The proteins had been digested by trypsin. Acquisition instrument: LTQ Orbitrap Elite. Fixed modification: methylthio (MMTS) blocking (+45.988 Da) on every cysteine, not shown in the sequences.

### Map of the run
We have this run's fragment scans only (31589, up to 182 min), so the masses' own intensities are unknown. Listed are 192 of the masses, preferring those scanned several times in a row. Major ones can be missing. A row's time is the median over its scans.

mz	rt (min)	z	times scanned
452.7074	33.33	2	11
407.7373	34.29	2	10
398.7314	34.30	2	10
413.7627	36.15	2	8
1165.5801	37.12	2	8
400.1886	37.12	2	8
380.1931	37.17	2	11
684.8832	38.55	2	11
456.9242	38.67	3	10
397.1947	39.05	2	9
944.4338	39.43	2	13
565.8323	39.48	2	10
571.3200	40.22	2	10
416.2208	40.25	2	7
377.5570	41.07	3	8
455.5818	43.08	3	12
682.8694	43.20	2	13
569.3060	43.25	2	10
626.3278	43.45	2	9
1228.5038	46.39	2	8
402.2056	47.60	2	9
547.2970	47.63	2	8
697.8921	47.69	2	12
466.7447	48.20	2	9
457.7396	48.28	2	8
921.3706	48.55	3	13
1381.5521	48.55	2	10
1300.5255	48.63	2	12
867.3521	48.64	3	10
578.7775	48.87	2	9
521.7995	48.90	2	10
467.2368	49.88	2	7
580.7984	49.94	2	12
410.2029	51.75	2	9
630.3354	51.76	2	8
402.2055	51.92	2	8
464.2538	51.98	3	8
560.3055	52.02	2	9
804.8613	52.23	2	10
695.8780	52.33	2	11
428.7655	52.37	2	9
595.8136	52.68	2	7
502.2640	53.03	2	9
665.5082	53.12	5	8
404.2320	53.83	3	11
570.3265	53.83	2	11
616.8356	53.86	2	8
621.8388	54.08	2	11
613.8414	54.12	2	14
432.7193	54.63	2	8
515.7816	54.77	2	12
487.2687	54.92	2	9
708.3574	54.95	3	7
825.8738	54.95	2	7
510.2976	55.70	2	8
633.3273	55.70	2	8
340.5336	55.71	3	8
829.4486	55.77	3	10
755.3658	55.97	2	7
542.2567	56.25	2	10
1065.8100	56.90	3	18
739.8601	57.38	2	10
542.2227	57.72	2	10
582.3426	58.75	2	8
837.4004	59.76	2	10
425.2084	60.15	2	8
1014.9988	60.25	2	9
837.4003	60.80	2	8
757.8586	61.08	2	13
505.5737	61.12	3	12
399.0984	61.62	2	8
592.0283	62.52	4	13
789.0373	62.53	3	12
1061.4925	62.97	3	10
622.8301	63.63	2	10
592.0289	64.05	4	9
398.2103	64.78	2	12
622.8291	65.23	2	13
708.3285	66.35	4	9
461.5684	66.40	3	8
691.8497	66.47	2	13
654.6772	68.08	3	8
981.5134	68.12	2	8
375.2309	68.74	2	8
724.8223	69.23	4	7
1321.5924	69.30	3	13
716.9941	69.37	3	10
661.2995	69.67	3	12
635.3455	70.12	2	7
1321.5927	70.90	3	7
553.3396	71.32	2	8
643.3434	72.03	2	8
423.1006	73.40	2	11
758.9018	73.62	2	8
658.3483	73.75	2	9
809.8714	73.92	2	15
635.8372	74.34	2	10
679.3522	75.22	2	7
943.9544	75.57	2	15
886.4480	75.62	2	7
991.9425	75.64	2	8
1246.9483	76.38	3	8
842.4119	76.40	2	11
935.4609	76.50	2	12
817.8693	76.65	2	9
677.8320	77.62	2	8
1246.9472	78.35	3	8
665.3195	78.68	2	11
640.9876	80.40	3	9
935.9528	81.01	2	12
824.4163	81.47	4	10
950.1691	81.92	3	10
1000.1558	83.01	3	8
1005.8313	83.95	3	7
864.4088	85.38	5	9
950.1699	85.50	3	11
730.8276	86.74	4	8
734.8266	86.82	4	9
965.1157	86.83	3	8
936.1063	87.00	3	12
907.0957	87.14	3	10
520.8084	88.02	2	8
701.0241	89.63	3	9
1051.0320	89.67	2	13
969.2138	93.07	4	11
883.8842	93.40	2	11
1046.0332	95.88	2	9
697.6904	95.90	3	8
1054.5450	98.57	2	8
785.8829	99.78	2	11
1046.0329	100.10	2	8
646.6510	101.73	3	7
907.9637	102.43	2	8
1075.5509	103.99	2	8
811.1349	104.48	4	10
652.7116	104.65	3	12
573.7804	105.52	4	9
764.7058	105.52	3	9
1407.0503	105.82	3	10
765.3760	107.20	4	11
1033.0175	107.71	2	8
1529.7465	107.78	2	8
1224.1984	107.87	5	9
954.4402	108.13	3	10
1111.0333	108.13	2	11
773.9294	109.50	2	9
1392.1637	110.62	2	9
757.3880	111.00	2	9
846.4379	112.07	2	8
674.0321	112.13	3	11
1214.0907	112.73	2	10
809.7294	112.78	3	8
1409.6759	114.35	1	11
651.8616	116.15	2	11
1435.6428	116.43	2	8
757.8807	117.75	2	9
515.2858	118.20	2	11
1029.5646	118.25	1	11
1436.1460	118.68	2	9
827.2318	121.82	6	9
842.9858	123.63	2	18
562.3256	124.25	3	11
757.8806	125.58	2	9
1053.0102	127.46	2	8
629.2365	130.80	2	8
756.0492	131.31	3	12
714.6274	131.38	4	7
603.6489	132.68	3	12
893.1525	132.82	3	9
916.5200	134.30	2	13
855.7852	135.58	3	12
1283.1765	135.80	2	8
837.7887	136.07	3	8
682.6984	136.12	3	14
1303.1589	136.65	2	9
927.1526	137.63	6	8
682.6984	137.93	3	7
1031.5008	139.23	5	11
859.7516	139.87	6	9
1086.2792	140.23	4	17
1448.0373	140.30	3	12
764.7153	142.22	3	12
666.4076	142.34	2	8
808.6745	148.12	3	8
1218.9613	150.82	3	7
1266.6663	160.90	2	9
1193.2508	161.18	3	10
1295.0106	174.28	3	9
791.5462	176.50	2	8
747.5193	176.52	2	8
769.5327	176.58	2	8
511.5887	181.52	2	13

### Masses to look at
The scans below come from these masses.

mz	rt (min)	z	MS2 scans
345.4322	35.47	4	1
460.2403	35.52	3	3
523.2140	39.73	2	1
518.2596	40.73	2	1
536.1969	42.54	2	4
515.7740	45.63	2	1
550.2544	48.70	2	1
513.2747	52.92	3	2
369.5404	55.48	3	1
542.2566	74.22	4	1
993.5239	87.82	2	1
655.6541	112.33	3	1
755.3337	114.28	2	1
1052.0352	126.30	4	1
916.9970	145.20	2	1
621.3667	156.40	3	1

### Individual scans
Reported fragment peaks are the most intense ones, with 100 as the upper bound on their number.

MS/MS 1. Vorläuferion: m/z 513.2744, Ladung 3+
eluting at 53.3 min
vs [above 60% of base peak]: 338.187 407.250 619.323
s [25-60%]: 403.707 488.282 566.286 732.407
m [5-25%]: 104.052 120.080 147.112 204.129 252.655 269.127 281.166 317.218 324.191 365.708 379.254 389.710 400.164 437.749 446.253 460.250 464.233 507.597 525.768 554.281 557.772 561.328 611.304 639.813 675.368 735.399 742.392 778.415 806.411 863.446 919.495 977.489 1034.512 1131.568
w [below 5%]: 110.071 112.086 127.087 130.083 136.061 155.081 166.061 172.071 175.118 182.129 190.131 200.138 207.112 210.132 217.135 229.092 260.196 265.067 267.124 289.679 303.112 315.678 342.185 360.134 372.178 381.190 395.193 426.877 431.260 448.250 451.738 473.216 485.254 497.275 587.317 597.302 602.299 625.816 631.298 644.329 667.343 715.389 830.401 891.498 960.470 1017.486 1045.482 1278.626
Explained peaks: 104.052: imm M | 110.071: imm H | 112.086: imm R-17 | 127.087: b2-17(2+) | 147.112: y1 | 155.081: internal-PG | 172.071: internal-GN | 204.129: b3(2+) | 229.092: internal-GNG | 252.655: b4(2+) | 260.196: y2 | 281.166: b5(2+) | 303.112: internal-GNM | 317.218: y3 | 338.187: b6(2+) | 360.134: internal-MGNG | 379.254: a3 | 395.193: b7-17(2+) | 400.164: internal-PGNM | 403.707: b7(2+) | 407.250: b3 | 431.260: y4 | 451.738: b8-17(2+) | 460.250: b8(2+) | 488.282: y5 | 507.597: prec-17(3+) | 525.768: b9(2+) | 554.281: b10(2+) | 557.772: y11-17(2+) | 561.328: b5 | 566.286: y11(2+) | 602.299: y6-17 | 611.304: b11(2+) | 619.323: y6 | 631.298: b12-17(2+) | 639.813: b12(2+) | 675.368: b6 | 732.407: y7 | 778.415: a7 | 806.411: b7 | 863.446: y8 | 891.498: a8 | 919.495: b8 | 960.470: y9-17 | 977.489: y9 | 1017.486: y10-17 | 1034.512: y10 | 1131.568: y11 | 1278.626: b12
Rank 1: RIHPGNMLMGNGLK - very strong, 99%

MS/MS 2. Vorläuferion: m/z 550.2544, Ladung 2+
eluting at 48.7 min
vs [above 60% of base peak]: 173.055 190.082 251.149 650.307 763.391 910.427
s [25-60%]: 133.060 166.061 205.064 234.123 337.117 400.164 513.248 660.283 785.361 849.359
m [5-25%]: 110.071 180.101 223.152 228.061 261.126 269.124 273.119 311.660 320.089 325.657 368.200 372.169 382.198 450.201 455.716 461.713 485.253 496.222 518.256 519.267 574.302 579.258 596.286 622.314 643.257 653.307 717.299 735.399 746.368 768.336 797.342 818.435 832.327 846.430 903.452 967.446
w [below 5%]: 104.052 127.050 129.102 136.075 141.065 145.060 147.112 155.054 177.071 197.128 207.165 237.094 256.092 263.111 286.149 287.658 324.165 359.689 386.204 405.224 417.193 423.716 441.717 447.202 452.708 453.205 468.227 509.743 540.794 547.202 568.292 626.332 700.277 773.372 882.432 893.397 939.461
Explained peaks: 104.052: imm M | 110.071: imm H | 133.060: y1 | 173.055: y2-17 | 177.071: internal-M[Oxidation]G-28 | 190.082: y2 | 205.064: internal-M[Oxidation]G | 223.152: a2 | 251.149: b2 | 261.126: internal-LM[Oxidation] | 269.124: internal-PGN | 273.119: y3-64 | 320.089: y3-17 | 325.657: b6(2+) | 337.117: y3 | 382.198: b7(2+) | 386.204: y4-64 | 400.164: internal-PGNM | 405.224: b4 | 447.202: b8-17(2+) | 450.201: y4 | 455.716: b8(2+) | 513.248: internal-PGNML | 518.256: prec-64(2+) | 519.267: b5 | 622.314: a6 | 650.307: b6 | 660.283: internal-PGNMLM[Oxidation] | 735.399: a7 | 746.368: b7-17 | 763.391: b7 | 785.361: y8-64 | 832.327: y8-17 | 846.430: b8-64 | 849.359: y8 | 882.432: a8 | 893.397: b8-17 | 903.452: b9-64 | 910.427: b8 | 967.446: b9
Rank 1: IHPGNMLM[Oxidation]GN - very strong, 99%

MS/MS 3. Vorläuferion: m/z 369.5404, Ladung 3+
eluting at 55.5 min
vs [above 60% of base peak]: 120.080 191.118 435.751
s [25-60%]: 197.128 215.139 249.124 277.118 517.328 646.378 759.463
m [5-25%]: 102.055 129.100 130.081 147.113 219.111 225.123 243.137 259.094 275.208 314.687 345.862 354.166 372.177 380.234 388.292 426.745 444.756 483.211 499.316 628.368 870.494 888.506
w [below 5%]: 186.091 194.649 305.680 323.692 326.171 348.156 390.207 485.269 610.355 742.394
Explained peaks: 102.055: imm E | 120.080: imm F | 147.113: y1 | 191.118: a2 | 194.649: y3(2+) | 219.111: b2 | 249.124: internal-FE-28 | 259.094: internal-EE | 275.208: y2 | 277.118: internal-FE | 314.687: y5-18(2+) | 323.692: y5(2+) | 345.862: y8(3+) | 348.156: b3 | 354.166: internal-EIE-18 | 372.177: internal-EIE | 380.234: y6(2+) | 388.292: y3 | 435.751: y7-18(2+) | 444.756: y7(2+) | 517.328: y4 | 628.368: y5-18 | 646.378: y5 | 759.463: y6 | 870.494: y7-18 | 888.506: y7
Rank 1: AFEIEELKK - weak, 50%; or AFELEELKK - weak, 50%
Leucine and isoleucine cannot be told apart here.

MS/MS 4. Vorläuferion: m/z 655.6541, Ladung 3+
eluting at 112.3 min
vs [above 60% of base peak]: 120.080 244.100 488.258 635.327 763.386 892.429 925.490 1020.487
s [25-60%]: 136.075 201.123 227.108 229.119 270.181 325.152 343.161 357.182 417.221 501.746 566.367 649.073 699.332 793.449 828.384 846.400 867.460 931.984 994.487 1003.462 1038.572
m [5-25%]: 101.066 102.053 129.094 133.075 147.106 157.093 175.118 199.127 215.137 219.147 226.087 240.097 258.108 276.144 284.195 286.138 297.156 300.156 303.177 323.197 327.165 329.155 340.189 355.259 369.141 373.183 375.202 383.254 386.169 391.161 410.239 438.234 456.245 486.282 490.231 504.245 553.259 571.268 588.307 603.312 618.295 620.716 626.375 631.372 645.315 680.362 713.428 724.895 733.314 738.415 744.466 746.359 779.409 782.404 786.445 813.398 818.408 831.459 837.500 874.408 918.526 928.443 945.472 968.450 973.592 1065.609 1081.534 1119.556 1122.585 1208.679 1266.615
Explained peaks: 120.080: imm F | 175.118: y1 | 201.123: internal-ID-28 | 229.119: internal-ID | 240.097: internal-QE-18 | 258.108: internal-QE | 303.177: y2 | 325.152: b3-18 | 343.161: b3 | 375.202: internal-QFV | 386.169: internal-QEQ | 391.161: internal-DQF | 417.221: y3 | 438.234: b4-18 | 456.245: b4 | 488.258: y4 | 490.231: internal-DQFV | 501.746: y8-18(2+) | 504.245: internal-IDQF | 553.259: b5-18 | 571.268: b5 | 618.295: y5-17 | 635.327: y5 | 699.332: b6 | 746.359: y6-17 | 763.386: y6 | 818.408: a7 | 828.384: b7-18 | 846.400: b7 | 892.429: y7 | 928.443: b8-17 | 945.472: b8 | 1003.462: y8-17 | 1020.487: y8 | 1119.556: y9 | 1266.615: y10
Rank 1: ENVIDQFVQEQFANQR - very strong, 99%

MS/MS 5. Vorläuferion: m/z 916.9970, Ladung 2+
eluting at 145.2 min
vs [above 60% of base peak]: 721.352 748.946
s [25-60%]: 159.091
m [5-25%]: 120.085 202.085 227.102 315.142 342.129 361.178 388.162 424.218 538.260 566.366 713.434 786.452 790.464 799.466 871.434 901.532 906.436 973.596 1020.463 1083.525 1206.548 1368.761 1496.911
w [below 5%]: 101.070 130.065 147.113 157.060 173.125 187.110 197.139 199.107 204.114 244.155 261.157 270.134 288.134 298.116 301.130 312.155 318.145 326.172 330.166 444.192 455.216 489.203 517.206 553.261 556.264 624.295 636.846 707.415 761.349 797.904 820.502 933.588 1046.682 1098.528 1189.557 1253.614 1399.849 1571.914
Explained peaks: none
Rank 1: no reliable match

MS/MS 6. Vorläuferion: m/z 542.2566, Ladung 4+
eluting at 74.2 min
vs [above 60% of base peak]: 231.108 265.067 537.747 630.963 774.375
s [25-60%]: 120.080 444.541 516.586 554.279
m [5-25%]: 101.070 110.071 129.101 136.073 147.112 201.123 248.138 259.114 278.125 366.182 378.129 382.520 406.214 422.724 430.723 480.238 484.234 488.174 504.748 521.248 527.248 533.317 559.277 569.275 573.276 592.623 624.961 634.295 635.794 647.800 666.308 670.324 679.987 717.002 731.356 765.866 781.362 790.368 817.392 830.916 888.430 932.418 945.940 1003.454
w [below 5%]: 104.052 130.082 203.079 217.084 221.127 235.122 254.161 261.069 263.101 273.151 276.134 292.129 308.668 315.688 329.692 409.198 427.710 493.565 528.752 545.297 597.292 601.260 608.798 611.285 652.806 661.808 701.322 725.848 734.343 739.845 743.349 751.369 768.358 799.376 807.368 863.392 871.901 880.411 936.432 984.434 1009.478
Explained peaks: 101.070: a1 | 104.052: imm M | 110.071: imm H | 120.080: imm F | 129.101: y1-18 | 147.112: y1 | 248.138: a2 | 254.161: internal-PR | 263.101: internal-FD | 276.134: b2 | 292.129: internal-YQ | 378.129: internal-FDD | 406.214: y3 | 409.198: y6(2+) | 427.710: b7-18(2+) | 484.234: y12(3+) | 488.174: b4-18 | 504.748: b9-18(2+) | 516.586: y13(3+) | 545.297: internal-PRPGH | 554.279: y14(3+) | 569.275: y4 | 573.276: b10-18(2+) | 592.623: y15(3+) | 601.260: b5-18 | 608.798: b11-18(2+) | 630.963: y16(3+) | 647.800: y11(2+) | 666.308: b12-18(2+) | 670.324: y5 | 679.987: y17(3+) | 725.848: y12(2+) | 739.845: b13-18(2+) | 765.866: y13-17(2+) | 774.375: y13(2+) | 790.368: b14-18(2+) | 799.376: b14(2+) | 817.392: y6 | 830.916: y14(2+) | 871.901: b15-18(2+) | 888.430: y15(2+) | 932.418: y7 | 945.940: y16(2+) | 1003.454: y8 | 1009.478: b9-17
Rank 1: QFDDIPRPGHADFTYQMK - very strong, 99%

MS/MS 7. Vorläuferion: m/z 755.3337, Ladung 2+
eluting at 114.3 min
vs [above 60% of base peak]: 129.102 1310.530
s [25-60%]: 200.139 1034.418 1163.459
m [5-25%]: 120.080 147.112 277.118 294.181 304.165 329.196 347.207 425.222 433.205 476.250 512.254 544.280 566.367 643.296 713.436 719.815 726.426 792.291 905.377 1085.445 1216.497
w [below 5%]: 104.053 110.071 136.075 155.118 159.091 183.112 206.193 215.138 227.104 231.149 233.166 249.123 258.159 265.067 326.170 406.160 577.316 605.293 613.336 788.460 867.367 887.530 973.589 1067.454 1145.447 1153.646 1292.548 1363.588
Explained peaks: 104.053: imm M | 120.080: imm F | 129.102: y1-18 | 147.112: y1 | 183.112: b2-17 | 200.139: b2 | 249.123: internal-FE-28 | 277.118: internal-FE | 294.181: y2 | 329.196: b3-18 | 347.207: b3 | 406.160: internal-FEE | 425.222: y3 | 476.250: b4 | 512.254: y4 | 605.293: b5 | 643.296: y5 | 719.815: y11(2+) | 792.291: y6 | 867.367: b7 | 905.377: y7 | 1034.418: y8 | 1085.445: b9 | 1145.447: y9-18 | 1163.459: y9 | 1216.497: b10 | 1310.530: y10
Rank 1: AKFEELCMSMFK - very strong, 99%

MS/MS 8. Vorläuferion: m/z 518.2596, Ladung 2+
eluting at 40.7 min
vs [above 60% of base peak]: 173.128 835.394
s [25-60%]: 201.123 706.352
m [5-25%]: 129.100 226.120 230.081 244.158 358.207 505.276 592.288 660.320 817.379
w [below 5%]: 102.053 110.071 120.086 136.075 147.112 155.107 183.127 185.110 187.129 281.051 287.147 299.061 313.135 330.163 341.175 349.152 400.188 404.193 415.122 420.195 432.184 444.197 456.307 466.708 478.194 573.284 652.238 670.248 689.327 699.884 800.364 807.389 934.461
Explained peaks: 147.112: y1 | 173.128: a2 | 201.123: b2 | 330.163: b3 | 349.152: internal-NSF | 358.207: y3 | 478.194: internal-ENSF | 505.276: y4 | 689.327: y6-17 | 706.352: y6 | 817.379: y7-18 | 835.394: y7 | 934.461: y8
Rank 1: TVENSFNPK - very strong, 99%

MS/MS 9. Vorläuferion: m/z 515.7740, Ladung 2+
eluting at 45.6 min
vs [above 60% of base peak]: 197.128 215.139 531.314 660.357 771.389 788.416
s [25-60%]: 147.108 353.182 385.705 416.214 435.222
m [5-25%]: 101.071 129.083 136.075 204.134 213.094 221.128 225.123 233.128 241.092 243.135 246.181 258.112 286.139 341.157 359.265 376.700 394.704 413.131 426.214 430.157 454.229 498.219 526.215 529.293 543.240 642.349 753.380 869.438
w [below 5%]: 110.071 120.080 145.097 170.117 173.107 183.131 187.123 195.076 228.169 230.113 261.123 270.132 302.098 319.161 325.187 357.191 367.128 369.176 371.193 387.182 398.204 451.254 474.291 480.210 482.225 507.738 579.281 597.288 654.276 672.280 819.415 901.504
Explained peaks: 101.071: imm Q | 215.139: a2 | 225.123: b2-18 | 228.169: y2-18 | 243.135: b2 | 246.181: y2 | 286.139: internal-GDI | 302.098: internal-EGD | 353.182: b3-18 | 359.265: y3 | 371.193: b3 | 385.705: y7-18(2+) | 430.157: internal-QEGD | 451.254: y8(2+) | 474.291: y4 | 482.225: b4-18 | 531.314: y5 | 642.349: y6-18 | 654.276: b6-18 | 660.357: y6 | 672.280: b6 | 771.389: y7-17 | 788.416: y7 | 901.504: y8
Rank 1: EIQEGDIVK - very strong, 99%

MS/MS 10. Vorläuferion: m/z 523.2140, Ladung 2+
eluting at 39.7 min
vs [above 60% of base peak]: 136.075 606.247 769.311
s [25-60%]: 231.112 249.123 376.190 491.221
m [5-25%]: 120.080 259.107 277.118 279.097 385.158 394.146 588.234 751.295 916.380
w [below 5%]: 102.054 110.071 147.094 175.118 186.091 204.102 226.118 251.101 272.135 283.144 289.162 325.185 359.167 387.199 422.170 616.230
Explained peaks: 102.054: a1 | 120.080: imm F | 136.075: imm Y | 175.118: y1 | 249.123: a2 | 251.101: internal-YD-28 | 259.107: b2-18 | 272.135: y2-17 | 277.118: b2 | 279.097: internal-YD | 289.162: y2 | 359.167: y3-17 | 376.190: y3 | 385.158: y6(2+) | 422.170: b3-18 | 491.221: y4 | 588.234: y5-18 | 606.247: y5 | 751.295: y6-18 | 769.311: y6 | 916.380: y7
Rank 1: EFYDDSNR - very strong, 99%

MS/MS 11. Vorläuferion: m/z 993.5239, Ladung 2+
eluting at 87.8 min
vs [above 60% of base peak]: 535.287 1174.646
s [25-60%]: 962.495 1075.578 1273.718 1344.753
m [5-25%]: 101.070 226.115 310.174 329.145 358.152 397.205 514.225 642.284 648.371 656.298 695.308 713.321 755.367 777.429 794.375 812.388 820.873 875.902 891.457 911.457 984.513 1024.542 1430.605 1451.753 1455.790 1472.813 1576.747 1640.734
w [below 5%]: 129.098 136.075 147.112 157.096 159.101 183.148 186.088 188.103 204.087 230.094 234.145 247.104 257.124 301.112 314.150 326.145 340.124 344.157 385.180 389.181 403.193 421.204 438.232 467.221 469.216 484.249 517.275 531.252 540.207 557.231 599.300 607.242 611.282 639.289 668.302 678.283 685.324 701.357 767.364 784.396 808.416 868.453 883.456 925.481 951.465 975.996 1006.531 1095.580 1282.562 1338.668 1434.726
Explained peaks: 101.070: imm Q | 136.075: imm Y | 147.112: y1 | 157.096: b2 | 186.088: internal-GQ | 257.124: internal-QQ | 301.112: internal-DGQ | 310.174: y2 | 329.145: b4 | 385.180: internal-GQQA | 389.181: internal-PQY | 421.204: y3-17 | 438.232: y3 | 514.225: b6 | 517.275: y4-18 | 535.287: y4 | 642.284: b7 | 648.371: y5 | 685.324: a8 | 695.308: b8-18 | 713.321: b8 | 784.396: a9 | 794.375: b9-18 | 812.388: b9 | 891.457: y7 | 911.457: b10 | 962.495: y8 | 984.513: prec-18(2+) | 1006.531: b11-18 | 1024.542: b11 | 1075.578: y9 | 1095.580: b12 | 1174.646: y10 | 1273.718: y11 | 1338.668: b14 | 1344.753: y12 | 1434.726: b15-17 | 1451.753: b15 | 1455.790: y13-17 | 1472.813: y13
Rank 1: GVGDGQQAVVLANELPQYK - strong, 90%

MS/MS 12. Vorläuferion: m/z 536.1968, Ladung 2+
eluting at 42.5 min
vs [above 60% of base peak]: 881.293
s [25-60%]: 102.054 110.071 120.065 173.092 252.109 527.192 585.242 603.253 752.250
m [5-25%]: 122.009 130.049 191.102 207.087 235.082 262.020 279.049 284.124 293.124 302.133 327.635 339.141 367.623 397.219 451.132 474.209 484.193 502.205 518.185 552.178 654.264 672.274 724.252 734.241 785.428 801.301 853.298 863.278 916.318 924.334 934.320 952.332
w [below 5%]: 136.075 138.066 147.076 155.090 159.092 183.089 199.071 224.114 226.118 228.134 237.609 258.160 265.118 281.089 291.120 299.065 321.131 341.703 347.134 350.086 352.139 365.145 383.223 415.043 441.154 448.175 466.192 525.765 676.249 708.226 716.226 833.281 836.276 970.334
Explained peaks: none
Rank 1: no reliable match

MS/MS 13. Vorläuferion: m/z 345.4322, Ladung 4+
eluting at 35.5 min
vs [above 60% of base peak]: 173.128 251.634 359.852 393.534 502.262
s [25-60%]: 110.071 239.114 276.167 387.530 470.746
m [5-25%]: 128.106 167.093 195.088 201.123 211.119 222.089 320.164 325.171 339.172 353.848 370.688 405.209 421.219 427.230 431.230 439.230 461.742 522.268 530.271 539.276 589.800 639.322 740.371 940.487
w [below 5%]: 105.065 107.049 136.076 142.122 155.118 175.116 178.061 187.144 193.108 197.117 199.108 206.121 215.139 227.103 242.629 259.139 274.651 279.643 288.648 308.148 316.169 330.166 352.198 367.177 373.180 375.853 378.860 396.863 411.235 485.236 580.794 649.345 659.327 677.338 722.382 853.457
Explained peaks: 110.071: imm H | 173.128: a2 | 175.116: y1 | 187.144: internal-IT-28 | 199.108: internal-PE-28 | 201.123: b2 | 211.119: internal-TH-28 | 215.139: internal-IT | 227.103: internal-PE | 239.114: internal-TH | 242.629: y4-18(2+) | 251.634: y4(2+) | 259.139: y2-17 | 276.167: y2 | 320.164: y5(2+) | 352.198: internal-ITH | 359.852: y9(3+) | 370.688: y6(2+) | 393.534: y10(3+) | 405.209: y3 | 411.235: a4 | 421.219: b4-18 | 427.230: y7(2+) | 431.230: y11(3+) | 439.230: b4 | 461.742: y8-18(2+) | 470.746: y8(2+) | 485.236: y4-17 | 502.262: y4 | 530.271: y9-18(2+) | 539.276: y9(2+) | 580.794: y10-18(2+) | 589.800: y10(2+) | 639.322: y5 | 722.382: b7-18 | 740.371: y6 | 853.457: y7 | 940.487: y8
Rank 1: SITHSITHPETR - very strong, 99%

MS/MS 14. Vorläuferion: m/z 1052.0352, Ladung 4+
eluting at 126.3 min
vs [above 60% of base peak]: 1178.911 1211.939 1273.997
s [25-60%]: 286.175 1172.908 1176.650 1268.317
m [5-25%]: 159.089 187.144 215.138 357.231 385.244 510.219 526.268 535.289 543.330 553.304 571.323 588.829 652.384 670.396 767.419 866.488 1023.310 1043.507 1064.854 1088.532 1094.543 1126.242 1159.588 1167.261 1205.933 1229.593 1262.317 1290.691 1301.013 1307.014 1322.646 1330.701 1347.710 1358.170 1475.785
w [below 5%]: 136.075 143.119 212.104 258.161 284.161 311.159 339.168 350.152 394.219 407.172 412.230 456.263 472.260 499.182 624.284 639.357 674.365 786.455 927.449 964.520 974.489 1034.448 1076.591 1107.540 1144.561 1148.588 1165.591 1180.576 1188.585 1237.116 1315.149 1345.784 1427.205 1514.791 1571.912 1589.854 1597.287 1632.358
Explained peaks: 136.075: imm Y | 159.089: imm W | 187.144: a2 | 212.104: internal-NP | 215.138: b2 | 286.175: b3 | 385.244: b4 | 394.219: y3-18 | 412.230: y3 | 456.263: internal-AVWV | 543.330: a5 | 553.304: b5-18 | 571.323: b5 | 588.829: y10(2+) | 639.357: y5 | 652.384: b6-18 | 670.396: b6 | 674.365: y12(2+) | 767.419: y6 | 866.488: y7 | 1064.854: y29(3+) | 1088.532: y30(3+) | 1126.242: y31(3+) | 1176.650: y10 | 1178.911: y33(3+) | 1211.939: y34(3+) | 1290.691: y11 | 1330.701: y12-17 | 1347.710: y12 | 1475.785: y14
Rank 1: TLAVWVGTLAGGILHHTTYTYNNMNGAGNPNVVQNIQHK picked at isotope +1 - weak, 45%; or TLAVWVGTLAGGILHHTTYTYNNMN[Deamidated]GAGNPNVVQNIQHK - very weak, 30%; or TLAVWVGTLAGGILHHTTYTYNN[Deamidated]MNGAGNPNVVQNIQHK - very weak, 5%; or TLAVWVGTLAGGILHHTTYTYN[Deamidated]NMNGAGNPNVVQNIQHK - very weak, 5%
Deamidation and a 13C precursor both add about 1 Da.

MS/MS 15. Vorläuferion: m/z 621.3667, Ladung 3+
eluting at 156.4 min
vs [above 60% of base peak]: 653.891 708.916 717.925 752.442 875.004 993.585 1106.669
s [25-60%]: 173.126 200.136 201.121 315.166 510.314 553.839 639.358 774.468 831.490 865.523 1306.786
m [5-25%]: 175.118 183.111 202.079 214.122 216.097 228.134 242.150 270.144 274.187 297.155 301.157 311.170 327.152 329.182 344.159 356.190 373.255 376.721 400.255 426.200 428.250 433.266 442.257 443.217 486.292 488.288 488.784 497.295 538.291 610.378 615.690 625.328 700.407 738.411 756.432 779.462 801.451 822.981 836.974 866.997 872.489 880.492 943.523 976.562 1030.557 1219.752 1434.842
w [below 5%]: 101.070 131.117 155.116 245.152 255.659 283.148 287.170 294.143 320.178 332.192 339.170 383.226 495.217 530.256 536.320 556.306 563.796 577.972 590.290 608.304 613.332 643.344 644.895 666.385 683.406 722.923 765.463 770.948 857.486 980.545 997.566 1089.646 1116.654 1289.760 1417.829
Explained peaks: 101.070: imm Q | 173.126: a2 | 175.118: y1 | 183.111: b2-18 | 201.121: b2 | 216.097: internal-QS | 228.134: internal-NI | 242.150: internal-IQ | 255.659: y4(2+) | 274.187: y2 | 287.170: a3 | 297.155: b3-18 | 311.170: internal-IQS-18 | 315.166: b3 | 320.178: y5(2+) | 329.182: internal-IQS | 356.190: internal-NIQ | 373.255: y3 | 376.721: y6(2+) | 400.255: a4 | 428.250: b4 | 433.266: y7(2+) | 488.288: y8-18(2+) | 488.784: y8-17(2+) | 497.295: y8(2+) | 510.314: y4 | 538.291: b5-18 | 553.839: y9(2+) | 556.306: b5 | 610.378: y10(2+) | 615.690: prec-17(3+) | 625.328: b6-18 | 639.358: y5 | 643.344: b6 | 644.895: y11-18(2+) | 653.891: y11(2+) | 708.916: y12-18(2+) | 717.925: y12(2+) | 738.411: b7-18 | 752.442: y6 | 756.432: b7 | 765.463: y13-18(2+) | 774.468: y13(2+) | 822.981: y14-17(2+) | 831.490: y14(2+) | 865.523: y7 | 875.004: y15(2+) | 976.562: y8-17 | 980.545: b9-17 | 993.585: y8 | 997.566: b9 | 1089.646: y9-17 | 1106.669: y9 | 1219.752: y10 | 1289.760: y11-17 | 1306.786: y11 | 1434.842: y12
Rank 1: ISNIQSILQILEHVVR - very strong, 99%

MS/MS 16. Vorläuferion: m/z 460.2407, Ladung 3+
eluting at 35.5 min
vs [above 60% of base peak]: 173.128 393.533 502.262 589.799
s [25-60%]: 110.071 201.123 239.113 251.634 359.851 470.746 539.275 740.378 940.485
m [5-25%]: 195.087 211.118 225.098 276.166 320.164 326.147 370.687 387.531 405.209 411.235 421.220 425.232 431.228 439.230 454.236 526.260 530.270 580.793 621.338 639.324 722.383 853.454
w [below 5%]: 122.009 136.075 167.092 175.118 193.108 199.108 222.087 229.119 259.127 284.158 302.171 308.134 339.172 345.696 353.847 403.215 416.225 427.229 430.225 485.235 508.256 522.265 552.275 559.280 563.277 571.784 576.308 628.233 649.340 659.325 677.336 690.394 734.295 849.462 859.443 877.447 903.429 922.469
Same neutral mass as scan 13, in a different charge state and at about the same time. Recurring here: scan 13's y7(2+), y8, y8(2+), y9(2+), y9(3+), y10(2+), y10(3+) and y11(3+).
Explained peaks: 110.071: imm H | 173.128: a2 | 175.118: y1 | 201.123: b2 | 211.118: internal-TH-28 | 225.098: internal-HS | 239.113: internal-TH | 251.634: y4(2+) | 276.166: y2 | 284.158: b3-18 | 302.171: b3 | 308.134: internal-THS-18 | 320.164: y5(2+) | 326.147: internal-THS | 359.851: y9(3+) | 370.687: y6(2+) | 393.533: y10(3+) | 405.209: y3 | 411.235: a4 | 421.220: b4-18 | 427.229: y7(2+) | 430.225: b8-18(2+) | 431.228: y11(3+) | 439.230: b4 | 454.236: prec-18(3+) | 470.746: y8(2+) | 485.235: y4-17 | 502.262: y4 | 508.256: b5-18 | 526.260: b5 | 530.270: y9-18(2+) | 539.275: y9(2+) | 552.275: b10(2+) | 580.793: y10-18(2+) | 589.799: y10(2+) | 621.338: b6-18 | 639.324: y5 | 722.383: b7-18 | 849.462: a8 | 853.454: y7 | 859.443: b8-18 | 877.447: b8 | 922.469: y8-18 | 940.485: y8
Rank 1: SITHSITHPETR - very strong, 99%

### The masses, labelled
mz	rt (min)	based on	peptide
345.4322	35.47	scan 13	SITHSITHPETR
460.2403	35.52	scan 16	SITHSITHPETR
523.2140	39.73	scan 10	EFYDDSNR
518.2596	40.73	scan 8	TVENSFNPK
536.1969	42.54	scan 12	unknown
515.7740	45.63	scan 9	EIQEGDIVK
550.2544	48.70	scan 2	IHPGNMLM[Oxidation]GN
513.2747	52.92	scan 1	RIHPGNMLMGNGLK
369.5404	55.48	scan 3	AFEIEELKK (I or L uncertain)
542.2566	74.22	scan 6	QFDDIPRPGHADFTYQMK
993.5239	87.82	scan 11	GVGDGQQAVVLANELPQYK
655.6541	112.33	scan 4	ENVIDQFVQEQFANQR
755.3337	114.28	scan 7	AKFEELCMSMFK
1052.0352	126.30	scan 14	TLAVWVGTLAGGILHHTTYTYNNMNGAGNPNVVQNIQHK picked at isotope +1 (uncertain)
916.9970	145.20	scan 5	unknown
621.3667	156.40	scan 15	ISNIQSILQILEHVVR